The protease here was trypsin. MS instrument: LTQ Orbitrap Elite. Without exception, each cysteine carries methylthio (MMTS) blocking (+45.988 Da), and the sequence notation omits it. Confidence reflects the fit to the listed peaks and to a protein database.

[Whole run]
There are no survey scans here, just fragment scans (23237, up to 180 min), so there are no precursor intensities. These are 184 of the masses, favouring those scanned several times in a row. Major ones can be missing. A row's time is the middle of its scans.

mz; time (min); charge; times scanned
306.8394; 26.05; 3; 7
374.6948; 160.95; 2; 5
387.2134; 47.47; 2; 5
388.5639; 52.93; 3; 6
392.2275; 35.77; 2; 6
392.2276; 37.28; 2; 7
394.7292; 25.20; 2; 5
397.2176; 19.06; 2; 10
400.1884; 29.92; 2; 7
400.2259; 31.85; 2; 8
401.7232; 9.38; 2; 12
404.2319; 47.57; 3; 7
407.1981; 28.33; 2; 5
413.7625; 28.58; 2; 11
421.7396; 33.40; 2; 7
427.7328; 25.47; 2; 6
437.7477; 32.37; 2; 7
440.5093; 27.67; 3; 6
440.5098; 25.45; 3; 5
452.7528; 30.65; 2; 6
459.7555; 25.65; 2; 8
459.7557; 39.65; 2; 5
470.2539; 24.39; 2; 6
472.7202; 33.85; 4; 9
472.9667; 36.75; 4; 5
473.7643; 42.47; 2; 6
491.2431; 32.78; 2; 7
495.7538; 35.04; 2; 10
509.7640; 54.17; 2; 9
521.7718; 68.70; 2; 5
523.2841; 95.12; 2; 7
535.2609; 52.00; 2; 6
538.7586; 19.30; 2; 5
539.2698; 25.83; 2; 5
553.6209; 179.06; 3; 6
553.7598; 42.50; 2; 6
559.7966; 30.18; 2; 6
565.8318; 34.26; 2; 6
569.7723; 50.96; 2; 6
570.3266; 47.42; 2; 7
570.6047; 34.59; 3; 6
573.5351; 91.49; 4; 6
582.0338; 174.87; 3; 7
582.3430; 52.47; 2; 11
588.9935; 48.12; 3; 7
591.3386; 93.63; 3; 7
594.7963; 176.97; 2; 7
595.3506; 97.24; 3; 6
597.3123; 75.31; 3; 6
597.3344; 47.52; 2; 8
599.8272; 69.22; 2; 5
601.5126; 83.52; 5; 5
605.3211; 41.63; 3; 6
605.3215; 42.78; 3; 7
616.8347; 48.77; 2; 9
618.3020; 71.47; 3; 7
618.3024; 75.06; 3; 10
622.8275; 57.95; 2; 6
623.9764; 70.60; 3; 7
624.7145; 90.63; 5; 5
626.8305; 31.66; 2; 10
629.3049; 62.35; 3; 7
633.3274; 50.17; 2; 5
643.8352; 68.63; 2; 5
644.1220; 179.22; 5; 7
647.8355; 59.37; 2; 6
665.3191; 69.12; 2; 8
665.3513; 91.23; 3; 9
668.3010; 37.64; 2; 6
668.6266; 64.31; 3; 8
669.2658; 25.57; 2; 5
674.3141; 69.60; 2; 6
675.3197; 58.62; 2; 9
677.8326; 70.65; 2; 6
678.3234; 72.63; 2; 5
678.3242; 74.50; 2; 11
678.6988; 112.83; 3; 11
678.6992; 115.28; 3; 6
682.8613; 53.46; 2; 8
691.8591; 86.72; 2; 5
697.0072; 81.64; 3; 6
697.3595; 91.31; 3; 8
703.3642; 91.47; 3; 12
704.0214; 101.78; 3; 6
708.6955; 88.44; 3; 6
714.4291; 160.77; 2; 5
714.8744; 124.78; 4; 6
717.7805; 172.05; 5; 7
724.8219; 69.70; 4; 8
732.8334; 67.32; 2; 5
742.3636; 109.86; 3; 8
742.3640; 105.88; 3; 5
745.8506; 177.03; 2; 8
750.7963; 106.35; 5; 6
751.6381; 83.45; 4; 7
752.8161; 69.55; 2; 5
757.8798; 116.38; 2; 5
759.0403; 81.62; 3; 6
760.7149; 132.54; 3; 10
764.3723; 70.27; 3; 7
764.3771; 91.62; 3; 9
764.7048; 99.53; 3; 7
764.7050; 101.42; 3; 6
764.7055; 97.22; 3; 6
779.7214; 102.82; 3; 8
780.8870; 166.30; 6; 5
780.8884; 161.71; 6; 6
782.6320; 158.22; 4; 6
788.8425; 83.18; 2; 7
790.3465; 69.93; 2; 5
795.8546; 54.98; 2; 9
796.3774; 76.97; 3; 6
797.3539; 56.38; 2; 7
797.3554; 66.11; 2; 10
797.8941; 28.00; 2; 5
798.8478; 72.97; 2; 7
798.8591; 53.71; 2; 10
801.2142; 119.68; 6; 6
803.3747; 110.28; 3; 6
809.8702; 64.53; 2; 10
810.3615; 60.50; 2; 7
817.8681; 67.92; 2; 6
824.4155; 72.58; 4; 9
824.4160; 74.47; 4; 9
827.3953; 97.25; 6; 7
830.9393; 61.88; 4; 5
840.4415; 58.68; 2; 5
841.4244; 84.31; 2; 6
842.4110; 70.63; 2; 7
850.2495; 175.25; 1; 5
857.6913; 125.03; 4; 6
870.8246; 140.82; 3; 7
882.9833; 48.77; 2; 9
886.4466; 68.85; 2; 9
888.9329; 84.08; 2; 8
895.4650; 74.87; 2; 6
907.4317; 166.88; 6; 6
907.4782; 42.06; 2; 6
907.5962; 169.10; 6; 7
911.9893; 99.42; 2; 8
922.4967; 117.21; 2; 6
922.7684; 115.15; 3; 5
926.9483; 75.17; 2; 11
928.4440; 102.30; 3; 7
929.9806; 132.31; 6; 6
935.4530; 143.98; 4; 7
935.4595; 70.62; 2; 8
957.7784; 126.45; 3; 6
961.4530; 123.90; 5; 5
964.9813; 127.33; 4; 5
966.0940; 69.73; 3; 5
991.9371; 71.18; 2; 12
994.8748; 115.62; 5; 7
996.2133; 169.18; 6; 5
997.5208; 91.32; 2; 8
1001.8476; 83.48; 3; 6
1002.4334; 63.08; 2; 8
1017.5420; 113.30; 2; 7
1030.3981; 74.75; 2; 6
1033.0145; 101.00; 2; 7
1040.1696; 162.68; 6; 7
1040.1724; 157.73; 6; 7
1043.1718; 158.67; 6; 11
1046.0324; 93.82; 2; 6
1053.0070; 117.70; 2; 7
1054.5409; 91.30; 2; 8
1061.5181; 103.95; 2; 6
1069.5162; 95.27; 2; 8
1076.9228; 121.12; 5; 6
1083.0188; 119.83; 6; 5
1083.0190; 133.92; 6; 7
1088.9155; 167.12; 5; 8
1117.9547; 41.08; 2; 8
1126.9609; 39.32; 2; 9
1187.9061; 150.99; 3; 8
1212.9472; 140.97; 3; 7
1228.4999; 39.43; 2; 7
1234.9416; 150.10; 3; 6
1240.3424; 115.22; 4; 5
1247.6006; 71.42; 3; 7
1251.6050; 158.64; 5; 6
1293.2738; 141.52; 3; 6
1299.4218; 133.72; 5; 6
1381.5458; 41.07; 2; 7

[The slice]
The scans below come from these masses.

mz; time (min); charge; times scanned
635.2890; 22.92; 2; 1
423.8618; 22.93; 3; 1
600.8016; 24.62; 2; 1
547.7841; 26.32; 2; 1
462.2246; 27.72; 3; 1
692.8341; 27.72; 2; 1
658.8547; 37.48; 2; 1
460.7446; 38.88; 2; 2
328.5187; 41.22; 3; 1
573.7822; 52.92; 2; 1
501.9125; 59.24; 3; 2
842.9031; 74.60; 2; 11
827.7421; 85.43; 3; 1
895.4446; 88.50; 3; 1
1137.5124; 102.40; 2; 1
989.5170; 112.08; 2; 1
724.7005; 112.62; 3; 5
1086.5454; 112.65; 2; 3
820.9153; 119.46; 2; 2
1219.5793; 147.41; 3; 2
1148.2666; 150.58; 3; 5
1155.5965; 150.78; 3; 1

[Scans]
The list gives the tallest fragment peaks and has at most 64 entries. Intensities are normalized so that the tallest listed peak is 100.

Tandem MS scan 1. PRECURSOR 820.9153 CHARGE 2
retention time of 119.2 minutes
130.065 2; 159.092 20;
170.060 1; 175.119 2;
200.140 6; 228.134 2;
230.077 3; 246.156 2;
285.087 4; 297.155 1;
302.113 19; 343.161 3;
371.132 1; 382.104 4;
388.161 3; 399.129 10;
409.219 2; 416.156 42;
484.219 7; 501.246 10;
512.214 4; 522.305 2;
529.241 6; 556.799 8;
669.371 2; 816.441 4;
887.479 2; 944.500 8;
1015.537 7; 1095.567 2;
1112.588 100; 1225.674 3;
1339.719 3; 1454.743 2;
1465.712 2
Best candidate: WDNLPAGAFFLYAR
Match probability: 99%
Alternatives: none close
Annotation:
175.119 y1 +R
246.156 y2 +A
409.219 y3 +Y
522.305 y4 +L
669.371 y5 +F
816.441 y6 +F
887.479 y7 +A
944.500 y8 +G
1015.537 y9 +A
1112.588 y10 +P
556.799 y10^2+
1225.674 y11 +L
1339.719 y12 +N
1454.743 y13 +D
302.113 b2 +WD
416.156 b3 +N
529.241 b4 +L
1095.567 y10-17
399.129 b3-17
512.214 b4-17
388.161 a3
501.246 a4
200.140 int NL-28
228.134 int NL
230.077 int DN
297.155 int PAGA
343.161 int DNL
159.092 imm W

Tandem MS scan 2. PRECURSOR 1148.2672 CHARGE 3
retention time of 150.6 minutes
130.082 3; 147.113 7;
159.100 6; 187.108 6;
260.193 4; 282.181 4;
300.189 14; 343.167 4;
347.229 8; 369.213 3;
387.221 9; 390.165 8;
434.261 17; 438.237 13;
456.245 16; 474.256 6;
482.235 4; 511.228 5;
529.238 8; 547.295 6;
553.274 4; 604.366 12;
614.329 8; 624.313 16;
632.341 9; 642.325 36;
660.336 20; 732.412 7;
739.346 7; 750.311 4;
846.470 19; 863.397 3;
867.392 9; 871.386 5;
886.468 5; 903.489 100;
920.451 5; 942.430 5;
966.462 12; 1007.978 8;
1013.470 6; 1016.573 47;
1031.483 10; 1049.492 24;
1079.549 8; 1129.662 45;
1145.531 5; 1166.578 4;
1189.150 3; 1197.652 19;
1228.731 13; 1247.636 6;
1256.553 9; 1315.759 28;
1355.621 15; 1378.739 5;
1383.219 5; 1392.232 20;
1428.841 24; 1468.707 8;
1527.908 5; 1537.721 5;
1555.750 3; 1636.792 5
Best candidate: SVISSWPYEPQQQAADQVLSVLLGNQGLSSIK
Match probability: 99%
Alternatives: none close
Annotation:
147.113 y1 +K
347.229 y3 +SI
434.261 y4 +S
604.366 y6 +GL
846.470 y8 +NQ
903.489 y9 +G
1016.573 y10 +L
1129.662 y11 +L
1228.731 y12 +V
1315.759 y13 +S
1428.841 y14 +L
1527.908 y15 +V
1197.652 y23^2+
1392.232 y26^2+ +PYE
187.108 b2 +SV
300.189 b3 +I
387.221 b4 +S
474.256 b5 +S
660.336 b6 +W
920.451 b8 +PY
1049.492 b9 +E
886.468 y9-17
1189.150 y23-17^2+
1383.219 y26-18^2+
282.181 b3-18
369.213 b4-18
456.245 b5-18
642.325 b6-18
1031.483 b9-18
632.341 a6
390.165 int PYE
482.235 int PQQQ
553.274 int PQQQA
624.313 int PQQQAA

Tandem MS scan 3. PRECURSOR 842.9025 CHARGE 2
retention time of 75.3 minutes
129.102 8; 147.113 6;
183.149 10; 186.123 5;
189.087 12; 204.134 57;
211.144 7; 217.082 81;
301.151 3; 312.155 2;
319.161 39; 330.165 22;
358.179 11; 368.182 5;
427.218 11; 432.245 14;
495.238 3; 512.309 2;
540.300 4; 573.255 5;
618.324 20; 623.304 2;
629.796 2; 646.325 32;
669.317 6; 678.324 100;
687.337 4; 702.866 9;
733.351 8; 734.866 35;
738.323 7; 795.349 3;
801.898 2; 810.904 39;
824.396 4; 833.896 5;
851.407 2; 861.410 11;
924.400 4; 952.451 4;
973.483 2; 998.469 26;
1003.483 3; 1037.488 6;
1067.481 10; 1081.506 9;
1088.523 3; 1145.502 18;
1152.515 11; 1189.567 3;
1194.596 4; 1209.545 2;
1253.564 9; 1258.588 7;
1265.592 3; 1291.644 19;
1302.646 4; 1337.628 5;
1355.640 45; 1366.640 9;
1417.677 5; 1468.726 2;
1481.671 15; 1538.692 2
Best candidate: unassigned

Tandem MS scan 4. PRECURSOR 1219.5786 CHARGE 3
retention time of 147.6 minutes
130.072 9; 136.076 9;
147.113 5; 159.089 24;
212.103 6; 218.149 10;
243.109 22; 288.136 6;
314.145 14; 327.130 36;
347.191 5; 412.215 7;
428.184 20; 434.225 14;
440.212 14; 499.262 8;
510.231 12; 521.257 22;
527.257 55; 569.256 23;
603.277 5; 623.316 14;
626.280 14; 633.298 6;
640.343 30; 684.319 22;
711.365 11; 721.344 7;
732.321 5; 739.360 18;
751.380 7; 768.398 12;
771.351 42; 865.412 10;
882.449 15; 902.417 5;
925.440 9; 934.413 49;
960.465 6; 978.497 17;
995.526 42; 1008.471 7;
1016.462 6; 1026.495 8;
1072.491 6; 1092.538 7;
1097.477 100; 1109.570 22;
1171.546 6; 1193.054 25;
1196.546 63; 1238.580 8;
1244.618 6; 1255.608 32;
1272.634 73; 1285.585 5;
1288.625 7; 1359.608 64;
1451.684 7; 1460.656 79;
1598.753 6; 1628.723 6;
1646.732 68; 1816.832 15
Best candidate: NQANVIQNINYPNDIEGLWTYVYYSYSSEAK
Match probability: 99%
Alternatives: none close
Annotation:
147.113 y1 +K
218.149 y2 +A
347.191 y3 +E
434.225 y4 +S
521.257 y5 +S
684.319 y6 +Y
771.351 y7 +S
934.413 y8 +Y
1097.477 y9 +Y
1196.546 y10 +V
1359.608 y11 +Y
1460.656 y12 +T
1646.732 y13 +W
1816.832 y15 +GL
1193.054 y20^2+
243.109 b2 +NQ
314.145 b3 +A
428.184 b4 +N
527.257 b5 +V
640.343 b6 +I
768.398 b7 +Q
882.449 b8 +N
995.526 b9 +I
1109.570 b10 +N
1272.634 b11 +Y
1598.753 b14 +PND
1628.723 y13-18
510.231 b5-17
623.316 b6-17
865.412 b8-17
978.497 b9-17
1092.538 b10-17
1255.608 b11-17
499.262 a5
212.103 int PN
288.136 int WT
327.130 int PND
440.212 int PNDI
569.256 int PNDIE
626.280 int PNDIEG
136.076 imm Y
159.089 imm W

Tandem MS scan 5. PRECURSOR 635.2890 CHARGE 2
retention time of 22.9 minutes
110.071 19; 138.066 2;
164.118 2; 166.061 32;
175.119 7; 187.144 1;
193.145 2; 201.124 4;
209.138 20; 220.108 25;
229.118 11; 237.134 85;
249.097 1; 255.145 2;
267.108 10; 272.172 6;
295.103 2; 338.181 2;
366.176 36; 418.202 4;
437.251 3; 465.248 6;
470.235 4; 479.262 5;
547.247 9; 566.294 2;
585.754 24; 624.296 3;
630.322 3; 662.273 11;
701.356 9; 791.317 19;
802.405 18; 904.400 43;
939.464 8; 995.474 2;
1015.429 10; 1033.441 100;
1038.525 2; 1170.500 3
Best candidate: VHELEDENER
Match probability: 99%
Alternatives: none close
Annotation:
175.119 y1 +R
418.202 y3 +NE
547.247 y4 +E
662.273 y5 +D
791.317 y6 +E
904.400 y7 +L
1033.441 y8 +E
1170.500 y9 +H
585.754 y9^2+
237.134 b2 +VH
366.176 b3 +E
479.262 b4 +L
1015.429 y8-18
209.138 a2
338.181 a3
249.097 int HE-18
267.108 int HE
110.071 imm H

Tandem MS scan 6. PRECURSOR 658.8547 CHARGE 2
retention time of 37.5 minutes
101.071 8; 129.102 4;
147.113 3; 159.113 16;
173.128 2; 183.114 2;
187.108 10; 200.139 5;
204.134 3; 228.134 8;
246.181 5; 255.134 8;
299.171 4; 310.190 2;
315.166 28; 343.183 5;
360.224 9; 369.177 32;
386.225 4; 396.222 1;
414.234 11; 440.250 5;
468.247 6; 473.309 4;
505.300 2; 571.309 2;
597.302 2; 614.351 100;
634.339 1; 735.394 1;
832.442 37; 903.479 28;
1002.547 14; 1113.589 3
Best candidate: SVQVAPTETTVGK
Match probability: 99%
Alternatives: none close
Annotation:
147.113 y1 +K
204.134 y2 +G
505.300 y5 +TTV
634.339 y6 +E
735.394 y7 +T
832.442 y8 +P
903.479 y9 +A
1002.547 y10 +V
187.108 b2 +SV
315.166 b3 +Q
414.234 b4 +V
1113.589 b11
129.102 y1-18
396.222 b4-18
468.247 b5-17
159.113 a2
200.139 int VQ-28
228.134 int VQ
299.171 int QVA
101.071 imm Q

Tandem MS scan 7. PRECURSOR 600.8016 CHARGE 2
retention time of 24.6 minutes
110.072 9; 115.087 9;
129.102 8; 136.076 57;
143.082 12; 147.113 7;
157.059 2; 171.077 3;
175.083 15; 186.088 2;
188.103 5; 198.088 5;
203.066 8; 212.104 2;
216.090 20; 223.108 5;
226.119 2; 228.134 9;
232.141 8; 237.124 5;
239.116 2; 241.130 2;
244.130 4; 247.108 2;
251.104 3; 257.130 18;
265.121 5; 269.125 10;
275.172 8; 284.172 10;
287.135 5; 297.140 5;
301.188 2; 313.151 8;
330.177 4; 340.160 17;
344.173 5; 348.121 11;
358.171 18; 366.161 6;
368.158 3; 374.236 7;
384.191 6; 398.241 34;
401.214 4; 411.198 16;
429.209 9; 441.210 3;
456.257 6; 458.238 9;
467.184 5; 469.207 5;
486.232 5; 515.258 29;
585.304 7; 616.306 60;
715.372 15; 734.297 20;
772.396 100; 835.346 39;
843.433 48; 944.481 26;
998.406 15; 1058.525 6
Best candidate: AANTAGVTGPEGR
Match probability: 99%
Alternatives: none close
Annotation:
232.141 y2 +GR
458.238 y4 +PE
515.258 y5 +G
616.306 y6 +T
715.372 y7 +V
772.396 y8 +G
843.433 y9 +A
944.481 y10 +T
1058.525 y11 +N
143.082 b2 +AA
358.171 b4 +NT
429.209 b5 +A
486.232 b6 +G
585.304 b7 +V
441.210 y4-17
239.116 b3-18
340.160 b4-18
411.198 b5-18
469.207 b6-17
115.087 a2
330.177 a4
401.214 a5
186.088 int AN
228.134 int AGV
269.125 int ANT-18
287.135 int ANT

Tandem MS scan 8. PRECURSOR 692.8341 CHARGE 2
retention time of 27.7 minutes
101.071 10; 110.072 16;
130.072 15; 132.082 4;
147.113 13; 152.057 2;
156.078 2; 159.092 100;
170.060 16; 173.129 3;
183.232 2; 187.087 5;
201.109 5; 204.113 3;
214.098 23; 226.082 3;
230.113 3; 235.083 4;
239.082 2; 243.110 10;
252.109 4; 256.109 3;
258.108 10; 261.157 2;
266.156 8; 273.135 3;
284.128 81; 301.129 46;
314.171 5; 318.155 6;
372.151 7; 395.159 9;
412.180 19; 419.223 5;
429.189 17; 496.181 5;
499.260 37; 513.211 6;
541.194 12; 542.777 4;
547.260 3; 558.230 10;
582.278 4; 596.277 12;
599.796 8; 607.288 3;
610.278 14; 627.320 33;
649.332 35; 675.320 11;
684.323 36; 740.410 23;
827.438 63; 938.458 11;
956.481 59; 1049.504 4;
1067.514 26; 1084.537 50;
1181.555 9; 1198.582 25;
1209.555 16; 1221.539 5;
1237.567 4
Best candidate: WNQESIQSQHK
Match probability: 99%
Alternatives: none close
Annotation:
147.113 y1 +K
499.260 y4 +SQH
627.320 y5 +Q
740.410 y6 +I
827.438 y7 +S
956.481 y8 +E
1084.537 y9 +Q
542.777 y9^2+
1198.582 y10 +N
599.796 y10^2+
301.129 b2 +WN
429.189 b3 +Q
558.230 b4 +E
938.458 y8-18
1067.514 y9-17
1181.555 y10-17
1221.539 b10-17
273.135 a2
684.323 precursor-17^2+
230.113 int QE-28
243.110 int NQ
258.108 int QE
372.151 int NQE
101.071 imm Q
110.072 imm H
159.092 imm W

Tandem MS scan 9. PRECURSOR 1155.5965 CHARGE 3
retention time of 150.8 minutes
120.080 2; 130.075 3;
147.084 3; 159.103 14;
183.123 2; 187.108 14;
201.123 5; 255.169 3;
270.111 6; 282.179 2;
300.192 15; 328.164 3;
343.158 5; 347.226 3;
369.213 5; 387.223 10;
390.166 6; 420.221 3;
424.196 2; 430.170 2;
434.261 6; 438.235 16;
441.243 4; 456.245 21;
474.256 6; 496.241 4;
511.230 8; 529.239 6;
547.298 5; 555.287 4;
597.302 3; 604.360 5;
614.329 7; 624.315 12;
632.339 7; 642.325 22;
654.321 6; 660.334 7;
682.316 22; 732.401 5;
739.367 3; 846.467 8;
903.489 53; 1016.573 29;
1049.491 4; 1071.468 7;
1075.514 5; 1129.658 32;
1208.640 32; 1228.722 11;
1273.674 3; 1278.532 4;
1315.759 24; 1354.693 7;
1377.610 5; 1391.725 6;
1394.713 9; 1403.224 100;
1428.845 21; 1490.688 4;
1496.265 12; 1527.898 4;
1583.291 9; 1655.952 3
Relative to scan 2, this peptide measures about 21.99 Da heavier. Recurring here: scan 2's y8, y9, y10, y11, y12, y13, y14 and y15. Shifted by that mass, divided by the ion's charge: that scan's y23^2+ to 1208.640, y26^2+ to 1403.224.
Best candidate: SVISSWPYEPQQQAADQVLSVLLGNQGLSSIK, carrying a sodium ion in place of a proton (+21.982 Da) at an undetermined site
Match probability: 90%
Alternatives: none close
Annotation:
347.226 y3 +SIK
434.261 y4 +S
604.360 y6 +GL
846.467 y8 +NQ
903.489 y9 +G
1016.573 y10 +L
1129.658 y11 +L
1228.722 y12 +V
1315.759 y13 +S
1428.845 y14 +L
1527.898 y15 +V
1655.952 y16 +Q
1208.640 y23^2+
1354.693 y25^2+ +YE
1403.224 y26^2+ +P
1496.265 y27^2+ +W
1583.291 y29^2+ +SS
187.108 b2 +SV
300.192 b3 +I
387.223 b4 +S
474.256 b5 +S
660.334 b6 +W
1049.491 b9 +PYE
1394.713 y26-17^2+
282.179 b3-18
369.213 b4-18
456.245 b5-18
642.325 b6-18
632.339 a6
201.123 int IS
328.164 int QQA
390.166 int PYE

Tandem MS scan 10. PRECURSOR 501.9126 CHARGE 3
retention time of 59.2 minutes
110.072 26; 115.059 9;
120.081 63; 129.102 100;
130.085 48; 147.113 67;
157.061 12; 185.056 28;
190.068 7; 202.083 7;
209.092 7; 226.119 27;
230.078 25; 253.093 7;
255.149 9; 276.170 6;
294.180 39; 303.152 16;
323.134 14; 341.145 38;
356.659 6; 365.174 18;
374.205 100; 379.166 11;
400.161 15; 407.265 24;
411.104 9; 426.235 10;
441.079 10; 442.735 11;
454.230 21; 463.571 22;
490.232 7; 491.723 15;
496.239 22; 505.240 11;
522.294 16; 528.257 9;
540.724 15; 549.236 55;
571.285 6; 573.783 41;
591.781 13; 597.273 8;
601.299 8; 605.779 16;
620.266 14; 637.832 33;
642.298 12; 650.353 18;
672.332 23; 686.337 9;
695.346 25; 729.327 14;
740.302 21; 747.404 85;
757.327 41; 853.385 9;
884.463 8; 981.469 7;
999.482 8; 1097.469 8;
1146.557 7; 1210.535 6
Best candidate: NS[+27.9949]KFDHPQDIFK
Match probability: 80%
Alternatives: [+27.9949]-NSKFDHPQDIFK, probability 10%
These differ only in where the modification sits.
Annotation, taking the likeliest candidate:
147.113 y1 +K
294.180 y2 +F
407.265 y3 +I
522.294 y4 +D
650.353 y5 +Q
747.404 y6 +P
374.205 y6^2+
884.463 y7 +H
442.735 y7^2+
999.482 y8 +D
1146.557 y9 +F
573.783 y9^2+
637.832 y10^2+ +K
695.346 y11^2+ +S[+27.9949]
230.078 b2 +NS[+27.9949]
505.240 b4 +KF
620.266 b5 +D
757.327 b6 +H
379.166 b6^2+
491.723 b8^2+ +PQ
1097.469 b9 +D
549.236 b9^2+
605.779 b10^2+ +I
129.102 y1-18
130.085 y1-17
276.170 y2-18
981.469 y8-18
686.337 y11-18^2+
341.145 b3-17
740.302 b6-17
540.724 b9-17^2+
202.083 a2
729.327 a6
496.239 precursor-17^3+
226.119 int PQ
253.093 int DH
400.161 int FDH
454.230 int PQDI
528.257 int KFDH
601.299 int PQDIF
110.072 imm H
120.081 imm F

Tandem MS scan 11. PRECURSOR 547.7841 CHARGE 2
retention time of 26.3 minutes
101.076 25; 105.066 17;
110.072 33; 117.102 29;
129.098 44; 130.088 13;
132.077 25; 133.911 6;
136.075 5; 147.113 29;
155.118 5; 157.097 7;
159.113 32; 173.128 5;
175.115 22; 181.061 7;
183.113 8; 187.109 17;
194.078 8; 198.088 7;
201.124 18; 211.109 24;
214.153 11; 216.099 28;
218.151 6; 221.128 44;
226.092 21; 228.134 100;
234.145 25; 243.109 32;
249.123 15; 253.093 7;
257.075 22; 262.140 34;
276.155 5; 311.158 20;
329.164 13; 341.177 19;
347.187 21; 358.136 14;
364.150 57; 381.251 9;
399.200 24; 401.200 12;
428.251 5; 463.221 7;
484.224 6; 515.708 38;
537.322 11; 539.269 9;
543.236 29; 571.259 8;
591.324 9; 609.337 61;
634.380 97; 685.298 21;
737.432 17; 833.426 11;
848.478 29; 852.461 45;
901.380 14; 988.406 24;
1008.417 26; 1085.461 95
Best candidate: NQDKPIHDK
Match probability: 99%
Alternatives: none close
Annotation:
147.113 y1 +K
262.140 y2 +D
399.200 y3 +H
609.337 y5 +PI
737.432 y6 +K
852.461 y7 +D
243.109 b2 +NQ
358.136 b3 +D
833.426 b7
130.088 y1-17
591.324 y5-18
539.269 precursor-17^2+
110.072 imm H

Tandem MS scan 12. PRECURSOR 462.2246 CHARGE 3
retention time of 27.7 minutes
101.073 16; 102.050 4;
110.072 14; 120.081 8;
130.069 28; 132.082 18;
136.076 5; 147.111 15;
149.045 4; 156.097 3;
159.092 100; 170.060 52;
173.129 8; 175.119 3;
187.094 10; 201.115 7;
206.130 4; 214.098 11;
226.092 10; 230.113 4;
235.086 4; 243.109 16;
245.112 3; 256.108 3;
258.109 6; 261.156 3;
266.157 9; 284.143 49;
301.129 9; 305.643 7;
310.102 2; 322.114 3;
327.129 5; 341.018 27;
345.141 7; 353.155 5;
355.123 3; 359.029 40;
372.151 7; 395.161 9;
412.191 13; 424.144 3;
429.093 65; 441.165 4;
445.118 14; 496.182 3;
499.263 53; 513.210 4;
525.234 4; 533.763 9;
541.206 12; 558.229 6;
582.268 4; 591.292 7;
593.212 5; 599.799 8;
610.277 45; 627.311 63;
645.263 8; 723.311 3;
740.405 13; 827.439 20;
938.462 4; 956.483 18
The same neutral mass as scan 8, in a different charge state and at about the same time. Shared peaks include scan 8's b4, y1, y4, y5, y6, y7, y8 and y10^2+.
Best candidate: WNQESIQSQHK
Match probability: 99%
Alternatives: none close
Annotation:
147.111 y1 +K
499.263 y4 +SQH
627.311 y5 +Q
740.405 y6 +I
827.439 y7 +S
956.483 y8 +E
599.799 y10^2+ +NQ
301.129 b2 +WN
558.229 b4 +QE
645.263 b5 +S
938.462 y8-18
533.763 y9-18^2+
541.206 b4-17
327.129 int QES-18
345.141 int QES
353.155 int SQH
372.151 int NQE
110.072 imm H
159.092 imm W

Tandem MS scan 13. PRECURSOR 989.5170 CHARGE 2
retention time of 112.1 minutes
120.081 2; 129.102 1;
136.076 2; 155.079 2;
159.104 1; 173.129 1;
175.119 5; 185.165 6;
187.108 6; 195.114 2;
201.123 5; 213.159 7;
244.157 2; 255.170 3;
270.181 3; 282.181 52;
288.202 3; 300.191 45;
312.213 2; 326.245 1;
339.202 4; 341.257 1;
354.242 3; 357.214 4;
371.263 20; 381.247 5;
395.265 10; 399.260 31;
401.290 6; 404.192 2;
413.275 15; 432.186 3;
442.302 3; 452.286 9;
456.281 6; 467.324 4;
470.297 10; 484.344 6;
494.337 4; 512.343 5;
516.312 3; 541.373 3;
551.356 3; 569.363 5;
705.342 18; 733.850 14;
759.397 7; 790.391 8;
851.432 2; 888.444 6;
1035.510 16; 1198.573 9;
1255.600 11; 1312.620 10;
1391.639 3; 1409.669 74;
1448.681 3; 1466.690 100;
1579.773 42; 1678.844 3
Best candidate: VSLVLGPGGYFENEDLLR
Match probability: 99%
Alternatives: none close
Annotation:
175.119 y1 +R
288.202 y2 +L
401.290 y3 +L
516.312 y4 +D
759.397 y6 +NE
888.444 y7 +E
1035.510 y8 +F
1198.573 y9 +Y
1255.600 y10 +G
1312.620 y11 +G
1409.669 y12 +P
705.342 y12^2+
1466.690 y13 +G
733.850 y13^2+
1579.773 y14 +L
790.391 y14^2+
1678.844 y15 +V
187.108 b2 +VS
300.191 b3 +L
399.260 b4 +V
512.343 b5 +L
569.363 b6 +G
1448.681 y13-18
282.181 b3-18
381.247 b4-18
494.337 b5-18
551.356 b6-18
371.263 a4
541.373 a6
173.129 int SL-28
185.165 int LV-28
201.123 int SL
213.159 int LV
270.181 int VLG
326.245 int LVL
413.275 int SLVL
120.081 imm F
136.076 imm Y

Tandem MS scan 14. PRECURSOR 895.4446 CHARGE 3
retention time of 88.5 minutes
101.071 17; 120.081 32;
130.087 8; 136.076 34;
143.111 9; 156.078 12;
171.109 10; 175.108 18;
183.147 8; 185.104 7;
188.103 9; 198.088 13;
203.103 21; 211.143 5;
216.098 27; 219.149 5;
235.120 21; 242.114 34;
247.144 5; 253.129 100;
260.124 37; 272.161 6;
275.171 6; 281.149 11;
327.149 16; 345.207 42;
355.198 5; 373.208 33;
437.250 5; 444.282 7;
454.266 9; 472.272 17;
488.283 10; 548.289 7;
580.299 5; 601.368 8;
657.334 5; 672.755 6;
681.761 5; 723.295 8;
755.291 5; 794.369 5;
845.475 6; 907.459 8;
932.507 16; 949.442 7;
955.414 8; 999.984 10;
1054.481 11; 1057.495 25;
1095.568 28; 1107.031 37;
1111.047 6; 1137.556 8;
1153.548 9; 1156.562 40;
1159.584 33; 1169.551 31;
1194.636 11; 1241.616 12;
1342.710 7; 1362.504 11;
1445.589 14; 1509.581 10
Best candidate: TTGIVVDSGDGVSHTVPIYEGYALPH
Match probability: 90%
Alternatives: none close
Annotation:
156.078 y1 +H
253.129 y2 +P
437.250 y4 +AL
657.334 y6 +GY
949.442 y8 +YE
1159.584 y10 +PI
999.984 y19^2+
1057.495 y20^2+ +D
1107.031 y21^2+ +V
1156.562 y22^2+ +V
1241.616 y24^2+ +GI
203.103 b2 +TT
260.124 b3 +G
373.208 b4 +I
472.272 b5 +V
235.120 y2-18
242.114 b3-18
355.198 b4-18
454.266 b5-18
175.108 a2
444.282 a5
211.143 int PI
272.161 int TGI
136.076 imm Y

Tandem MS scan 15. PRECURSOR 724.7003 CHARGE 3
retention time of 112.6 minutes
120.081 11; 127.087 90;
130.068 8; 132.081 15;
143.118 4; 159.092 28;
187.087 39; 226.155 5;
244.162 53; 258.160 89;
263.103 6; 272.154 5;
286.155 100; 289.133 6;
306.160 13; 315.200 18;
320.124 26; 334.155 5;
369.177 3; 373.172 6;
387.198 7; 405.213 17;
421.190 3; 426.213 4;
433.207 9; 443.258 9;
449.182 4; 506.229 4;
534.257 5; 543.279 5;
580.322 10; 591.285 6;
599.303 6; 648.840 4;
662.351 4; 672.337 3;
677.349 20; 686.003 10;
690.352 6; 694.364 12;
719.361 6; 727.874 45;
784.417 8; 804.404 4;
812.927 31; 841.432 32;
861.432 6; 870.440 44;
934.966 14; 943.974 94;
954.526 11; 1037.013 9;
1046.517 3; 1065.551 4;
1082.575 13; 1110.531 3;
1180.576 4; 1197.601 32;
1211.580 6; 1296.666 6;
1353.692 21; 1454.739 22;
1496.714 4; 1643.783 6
Best candidate: VWFDGITGVDQIFNHQAPK
Match probability: 99%
Alternatives: none close
Annotation:
315.200 y3 +APK
443.258 y4 +Q
580.322 y5 +H
694.364 y6 +N
841.432 y7 +F
1082.575 y9 +QI
1197.601 y10 +D
599.303 y10^2+
1296.666 y11 +V
648.840 y11^2+
1353.692 y12 +G
677.349 y12^2+
1454.739 y13 +T
727.874 y13^2+
784.417 y14^2+ +I
812.927 y15^2+ +G
870.440 y16^2+ +D
943.974 y17^2+ +F
1037.013 y18^2+ +W
286.155 b2 +VW
226.155 y2-18
1065.551 y9-17
1180.576 y10-17
719.361 y13-17^2+
861.432 y16-18^2+
934.966 y17-18^2+
258.160 a2
263.103 int FD
306.160 int WF-28
320.124 int FDG
334.155 int WF
373.172 int TGVD
433.207 int FDGI
449.182 int WFD
120.081 imm F
159.092 imm W

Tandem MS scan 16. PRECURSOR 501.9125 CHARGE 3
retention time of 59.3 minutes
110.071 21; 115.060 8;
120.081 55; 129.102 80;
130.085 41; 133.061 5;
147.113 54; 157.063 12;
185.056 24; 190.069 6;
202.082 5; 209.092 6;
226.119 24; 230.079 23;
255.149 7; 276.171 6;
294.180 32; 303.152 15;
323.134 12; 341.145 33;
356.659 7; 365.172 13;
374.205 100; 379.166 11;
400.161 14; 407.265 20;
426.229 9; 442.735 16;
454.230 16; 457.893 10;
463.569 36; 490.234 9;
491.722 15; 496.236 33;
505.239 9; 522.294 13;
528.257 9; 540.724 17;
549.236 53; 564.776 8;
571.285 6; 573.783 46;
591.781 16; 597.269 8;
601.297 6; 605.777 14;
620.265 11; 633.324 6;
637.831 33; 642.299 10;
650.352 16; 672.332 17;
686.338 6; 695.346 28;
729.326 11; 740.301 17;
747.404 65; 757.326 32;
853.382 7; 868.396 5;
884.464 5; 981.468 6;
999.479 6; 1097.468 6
Best candidate: NS[+27.9949]KFDHPQDIFK
Match probability: 80%
Alternatives: [+27.9949]-NSKFDHPQDIFK, probability 10%
These differ only in where the modification sits.
Annotation, taking the likeliest candidate:
147.113 y1 +K
294.180 y2 +F
407.265 y3 +I
522.294 y4 +D
650.352 y5 +Q
747.404 y6 +P
374.205 y6^2+
884.464 y7 +H
442.735 y7^2+
573.783 y9^2+ +FD
637.831 y10^2+ +K
695.346 y11^2+ +S[+27.9949]
230.079 b2 +NS[+27.9949]
505.239 b4 +KF
620.265 b5 +D
757.326 b6 +H
379.166 b6^2+
491.722 b8^2+ +PQ
1097.468 b9 +D
549.236 b9^2+
605.777 b10^2+ +I
129.102 y1-18
130.085 y1-17
276.171 y2-18
633.324 y5-17
564.776 y9-18^2+
686.338 y11-18^2+
341.145 b3-17
740.301 b6-17
540.724 b9-17^2+
597.269 b10-17^2+
202.082 a2
729.326 a6
496.236 precursor-17^3+
226.119 int PQ
400.161 int FDH
454.230 int PQDI
528.257 int KFDH
601.297 int PQDIF
110.071 imm H
120.081 imm F

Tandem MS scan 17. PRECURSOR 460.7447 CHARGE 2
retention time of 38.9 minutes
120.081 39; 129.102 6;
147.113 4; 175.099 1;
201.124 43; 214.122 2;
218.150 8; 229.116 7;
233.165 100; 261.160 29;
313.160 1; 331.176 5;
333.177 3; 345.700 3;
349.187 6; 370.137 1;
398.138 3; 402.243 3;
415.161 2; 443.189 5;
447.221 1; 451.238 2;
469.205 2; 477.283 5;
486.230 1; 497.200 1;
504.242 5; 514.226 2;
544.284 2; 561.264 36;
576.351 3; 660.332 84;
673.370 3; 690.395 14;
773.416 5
Best candidate: FIVGGNDAK
Match probability: 99%
Alternatives: none close
Annotation:
147.113 y1 +K
218.150 y2 +A
333.177 y3 +D
447.221 y4 +N
504.242 y5 +G
561.264 y6 +G
660.332 y7 +V
773.416 y8 +I
261.160 b2 +FI
129.102 y1-18
201.124 y2-17
486.230 y5-18
233.165 a2
120.081 imm F

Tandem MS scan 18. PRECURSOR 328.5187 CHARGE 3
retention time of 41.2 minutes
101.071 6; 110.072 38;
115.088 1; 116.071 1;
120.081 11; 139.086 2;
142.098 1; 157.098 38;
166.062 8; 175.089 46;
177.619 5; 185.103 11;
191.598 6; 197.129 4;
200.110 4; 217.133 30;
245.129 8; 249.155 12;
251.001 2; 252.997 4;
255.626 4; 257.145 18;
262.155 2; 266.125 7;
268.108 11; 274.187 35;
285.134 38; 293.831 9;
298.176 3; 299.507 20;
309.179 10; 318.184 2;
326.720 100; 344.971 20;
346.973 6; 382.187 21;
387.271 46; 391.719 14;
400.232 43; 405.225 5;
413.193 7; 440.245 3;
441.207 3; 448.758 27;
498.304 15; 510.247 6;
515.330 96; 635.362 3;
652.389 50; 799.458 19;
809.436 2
Best candidate: SPFHQLVR
Match probability: 99%
Alternatives: none close
Annotation:
274.187 y2 +VR
387.271 y3 +L
515.330 y4 +Q
652.389 y5 +H
799.458 y6 +F
400.232 y6^2+
448.758 y7^2+ +P
299.507 y7^3+
809.436 b7
498.304 y4-17
635.362 y5-17
318.184 y5-17^2+
391.719 y6-17^2+
440.245 y7-17^2+
157.098 a2
217.133 int PF-28
245.129 int PF
266.125 int HQ
285.134 int FH
382.187 int PFH
413.193 int FHQ
510.247 int PFHQ
101.071 imm Q
110.072 imm H
120.081 imm F

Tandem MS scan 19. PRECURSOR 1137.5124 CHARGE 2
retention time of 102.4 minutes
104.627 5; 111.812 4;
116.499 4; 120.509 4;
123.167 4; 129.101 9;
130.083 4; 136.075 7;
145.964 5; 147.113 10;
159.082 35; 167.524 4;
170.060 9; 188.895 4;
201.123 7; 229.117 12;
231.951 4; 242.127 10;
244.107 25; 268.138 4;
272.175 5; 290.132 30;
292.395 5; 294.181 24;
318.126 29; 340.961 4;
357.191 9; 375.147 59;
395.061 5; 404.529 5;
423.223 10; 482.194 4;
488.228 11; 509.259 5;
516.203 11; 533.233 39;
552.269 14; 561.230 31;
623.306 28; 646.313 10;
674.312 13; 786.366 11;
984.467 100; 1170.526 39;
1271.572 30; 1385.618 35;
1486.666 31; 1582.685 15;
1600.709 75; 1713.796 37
Best candidate: WMGWINTNTGEP[+15.9949]TFAEEFK
Match probability: 55%
Alternatives: none close
Annotation:
147.113 y1 +K
294.181 y2 +F
423.223 y3 +E
552.269 y4 +E
623.306 y5 +A
984.467 y8 +P[+15.9949]TF
1170.526 y10 +GE
1271.572 y11 +T
1385.618 y12 +N
1486.666 y13 +T
1600.709 y14 +N
1713.796 y15 +I
318.126 b2 +WM
375.147 b3 +G
561.230 b4 +W
674.312 b5 +I
129.101 y1-18
290.132 a2
533.233 a4
646.313 a5
244.107 int GW
357.191 int GWI

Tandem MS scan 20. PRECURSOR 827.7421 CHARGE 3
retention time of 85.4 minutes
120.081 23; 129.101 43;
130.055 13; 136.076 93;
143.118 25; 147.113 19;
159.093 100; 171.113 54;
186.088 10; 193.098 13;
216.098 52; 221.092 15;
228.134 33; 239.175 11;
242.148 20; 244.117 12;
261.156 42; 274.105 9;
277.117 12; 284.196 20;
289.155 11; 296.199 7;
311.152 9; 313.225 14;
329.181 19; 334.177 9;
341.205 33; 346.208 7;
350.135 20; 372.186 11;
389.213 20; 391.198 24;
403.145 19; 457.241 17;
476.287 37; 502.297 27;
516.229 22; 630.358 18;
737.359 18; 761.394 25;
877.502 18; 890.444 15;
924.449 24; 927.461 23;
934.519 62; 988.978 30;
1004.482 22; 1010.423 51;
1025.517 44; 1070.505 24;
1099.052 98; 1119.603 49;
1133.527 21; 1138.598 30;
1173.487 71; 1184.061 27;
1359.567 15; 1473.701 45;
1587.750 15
Best candidate: LGLGYEFINPDKENEMQLQNK with an M+1 precursor
Match probability: 99%
Alternatives: none close
Annotation:
147.113 y1 +K
261.156 y2 +N
389.213 y3 +Q
502.297 y4 +L
630.358 y5 +Q
761.394 y6 +M
890.444 y7 +E
1004.482 y8 +N
1133.527 y9 +E
1473.701 y12 +PDK
737.359 y12^2+
1587.750 y13 +N
924.449 y15^2+ +FI
988.978 y16^2+ +E
1070.505 y17^2+ +Y
1184.061 y20^2+ +GLG
171.113 b2 +LG
284.196 b3 +L
129.101 y1-18
372.186 y3-17
143.118 a2
228.134 int GLG
334.177 int LGY
350.135 int GYE
391.198 int GLGY
120.081 imm F
136.076 imm Y

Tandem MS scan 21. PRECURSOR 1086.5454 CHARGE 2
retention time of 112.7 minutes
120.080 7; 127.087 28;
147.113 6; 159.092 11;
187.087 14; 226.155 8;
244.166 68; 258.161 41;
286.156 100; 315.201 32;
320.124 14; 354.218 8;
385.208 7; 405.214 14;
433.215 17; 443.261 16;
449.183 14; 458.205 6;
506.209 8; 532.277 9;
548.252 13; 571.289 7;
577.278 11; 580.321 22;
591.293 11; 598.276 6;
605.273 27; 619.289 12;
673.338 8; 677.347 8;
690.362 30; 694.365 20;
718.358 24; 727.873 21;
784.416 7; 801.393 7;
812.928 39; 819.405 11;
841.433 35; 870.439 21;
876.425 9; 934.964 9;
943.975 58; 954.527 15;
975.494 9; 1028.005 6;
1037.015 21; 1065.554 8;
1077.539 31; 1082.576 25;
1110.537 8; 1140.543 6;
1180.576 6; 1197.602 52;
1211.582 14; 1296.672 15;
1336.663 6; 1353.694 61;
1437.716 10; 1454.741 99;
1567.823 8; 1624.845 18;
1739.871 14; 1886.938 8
The same neutral mass as scan 15, at another charge and at about the same time. Recurring here: that scan's y12^2+, y13, y13^2+, y14^2+, y15^2+, y16^2+, y17^2+ and y18^2+.
Best candidate: VWFDGITGVDQIFNHQAPK
Match probability: 99%
Alternatives: none close
Annotation:
147.113 y1 +K
244.166 y2 +P
315.201 y3 +A
443.261 y4 +Q
580.321 y5 +H
694.365 y6 +N
841.433 y7 +F
1082.576 y9 +QI
1197.602 y10 +D
1296.672 y11 +V
1353.694 y12 +G
677.347 y12^2+
1454.741 y13 +T
727.873 y13^2+
1567.823 y14 +I
784.416 y14^2+
1624.845 y15 +G
812.928 y15^2+
1739.871 y16 +D
870.439 y16^2+
1886.938 y17 +F
943.975 y17^2+
1037.015 y18^2+ +W
286.156 b2 +VW
548.252 b4 +FD
605.273 b5 +G
718.358 b6 +I
819.405 b7 +T
876.425 b8 +G
975.494 b9 +V
226.155 y2-18
1065.554 y9-17
1180.576 y10-17
1336.663 y12-17
1437.716 y13-17
934.964 y17-18^2+
1028.005 y18-18^2+
801.393 b7-18
258.161 a2
577.278 a5
690.362 a6
1077.539 precursor-18^2+
320.124 int FDG
449.183 int WFD
120.080 imm F
159.092 imm W

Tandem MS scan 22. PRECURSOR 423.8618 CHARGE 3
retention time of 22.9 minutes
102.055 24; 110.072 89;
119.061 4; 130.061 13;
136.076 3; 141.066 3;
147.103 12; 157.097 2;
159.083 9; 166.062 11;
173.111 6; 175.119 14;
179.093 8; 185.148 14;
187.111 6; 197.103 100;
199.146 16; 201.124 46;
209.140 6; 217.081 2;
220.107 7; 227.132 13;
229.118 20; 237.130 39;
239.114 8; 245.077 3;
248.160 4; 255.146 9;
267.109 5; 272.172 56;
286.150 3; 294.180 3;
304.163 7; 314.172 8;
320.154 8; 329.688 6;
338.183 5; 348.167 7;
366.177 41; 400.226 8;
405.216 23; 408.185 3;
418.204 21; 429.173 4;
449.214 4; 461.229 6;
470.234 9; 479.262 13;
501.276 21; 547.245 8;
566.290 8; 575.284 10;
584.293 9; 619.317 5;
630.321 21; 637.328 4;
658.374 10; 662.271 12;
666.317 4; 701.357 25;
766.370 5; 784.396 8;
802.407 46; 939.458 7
Same neutral mass as scan 5, at another charge and at about the same time. The peaks in common include scan 5's b2, b3, b4, y1, y3, y4 and y5.
Best candidate: VHELEDENER
Match probability: 99%
Alternatives: none close
Annotation:
175.119 y1 +R
304.163 y2 +E
418.204 y3 +N
547.245 y4 +E
662.271 y5 +D
237.130 b2 +VH
366.177 b3 +E
479.262 b4 +L
286.150 y2-18
348.167 b3-18
209.140 a2
338.183 a3
102.055 imm E
110.072 imm H

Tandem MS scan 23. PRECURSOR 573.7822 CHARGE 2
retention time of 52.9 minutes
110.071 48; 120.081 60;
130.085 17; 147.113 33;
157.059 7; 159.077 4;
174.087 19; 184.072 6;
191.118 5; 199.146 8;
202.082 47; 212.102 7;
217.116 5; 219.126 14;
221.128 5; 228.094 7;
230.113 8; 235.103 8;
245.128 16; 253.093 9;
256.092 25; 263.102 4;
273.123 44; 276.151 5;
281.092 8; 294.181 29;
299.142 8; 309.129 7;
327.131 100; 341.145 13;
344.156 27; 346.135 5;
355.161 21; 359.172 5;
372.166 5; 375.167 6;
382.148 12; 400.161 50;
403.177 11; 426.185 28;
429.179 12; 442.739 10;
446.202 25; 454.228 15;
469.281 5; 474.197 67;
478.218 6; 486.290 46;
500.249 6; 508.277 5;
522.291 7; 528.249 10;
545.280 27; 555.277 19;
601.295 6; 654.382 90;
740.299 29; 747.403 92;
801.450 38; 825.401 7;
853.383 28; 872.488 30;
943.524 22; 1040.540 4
Best candidate: FDHPQDIFK
Match probability: 99%
Alternatives: none close
Annotation:
147.113 y1 +K
294.181 y2 +F
522.291 y4 +DI
747.403 y6 +PQ
442.739 y7^2+ +H
500.249 y8^2+ +D
263.102 b2 +FD
400.161 b3 +H
740.299 b6 +PQD
853.383 b7 +I
130.085 y1-17
382.148 b3-18
372.166 a3
341.145 int PQD
454.228 int PQDI
601.295 int PQDIF
110.071 imm H
120.081 imm F

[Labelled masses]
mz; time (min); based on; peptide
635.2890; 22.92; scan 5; VHELEDENER
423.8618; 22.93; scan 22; VHELEDENER
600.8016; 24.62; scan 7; AANTAGVTGPEGR
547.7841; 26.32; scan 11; NQDKPIHDK
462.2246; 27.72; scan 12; WNQESIQSQHK
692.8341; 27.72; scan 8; WNQESIQSQHK
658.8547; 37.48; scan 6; SVQVAPTETTVGK
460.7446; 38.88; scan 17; FIVGGNDAK
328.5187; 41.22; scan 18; SPFHQLVR
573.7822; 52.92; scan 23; FDHPQDIFK
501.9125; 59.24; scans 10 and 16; NS[+27.9949]KFDHPQDIFK (site uncertain)
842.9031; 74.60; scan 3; not assigned
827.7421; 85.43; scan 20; LGLGYEFINPDKENEMQLQNK with an M+1 precursor
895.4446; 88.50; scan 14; TTGIVVDSGDGVSHTVPIYEGYALPH
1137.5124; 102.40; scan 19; WMGWINTNTGEP[+15.9949]TFAEEFK (uncertain)
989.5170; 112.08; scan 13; VSLVLGPGGYFENEDLLR
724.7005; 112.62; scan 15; VWFDGITGVDQIFNHQAPK
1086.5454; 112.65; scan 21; VWFDGITGVDQIFNHQAPK
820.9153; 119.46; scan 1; WDNLPAGAFFLYAR
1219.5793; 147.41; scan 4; NQANVIQNINYPNDIEGLWTYVYYSYSSEAK
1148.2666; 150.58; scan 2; SVISSWPYEPQQQAADQVLSVLLGNQGLSSIK
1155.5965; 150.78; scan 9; SVISSWPYEPQQQAADQVLSVLLGNQGLSSIK + a sodium ion in place of a proton (+21.982 Da) (site open)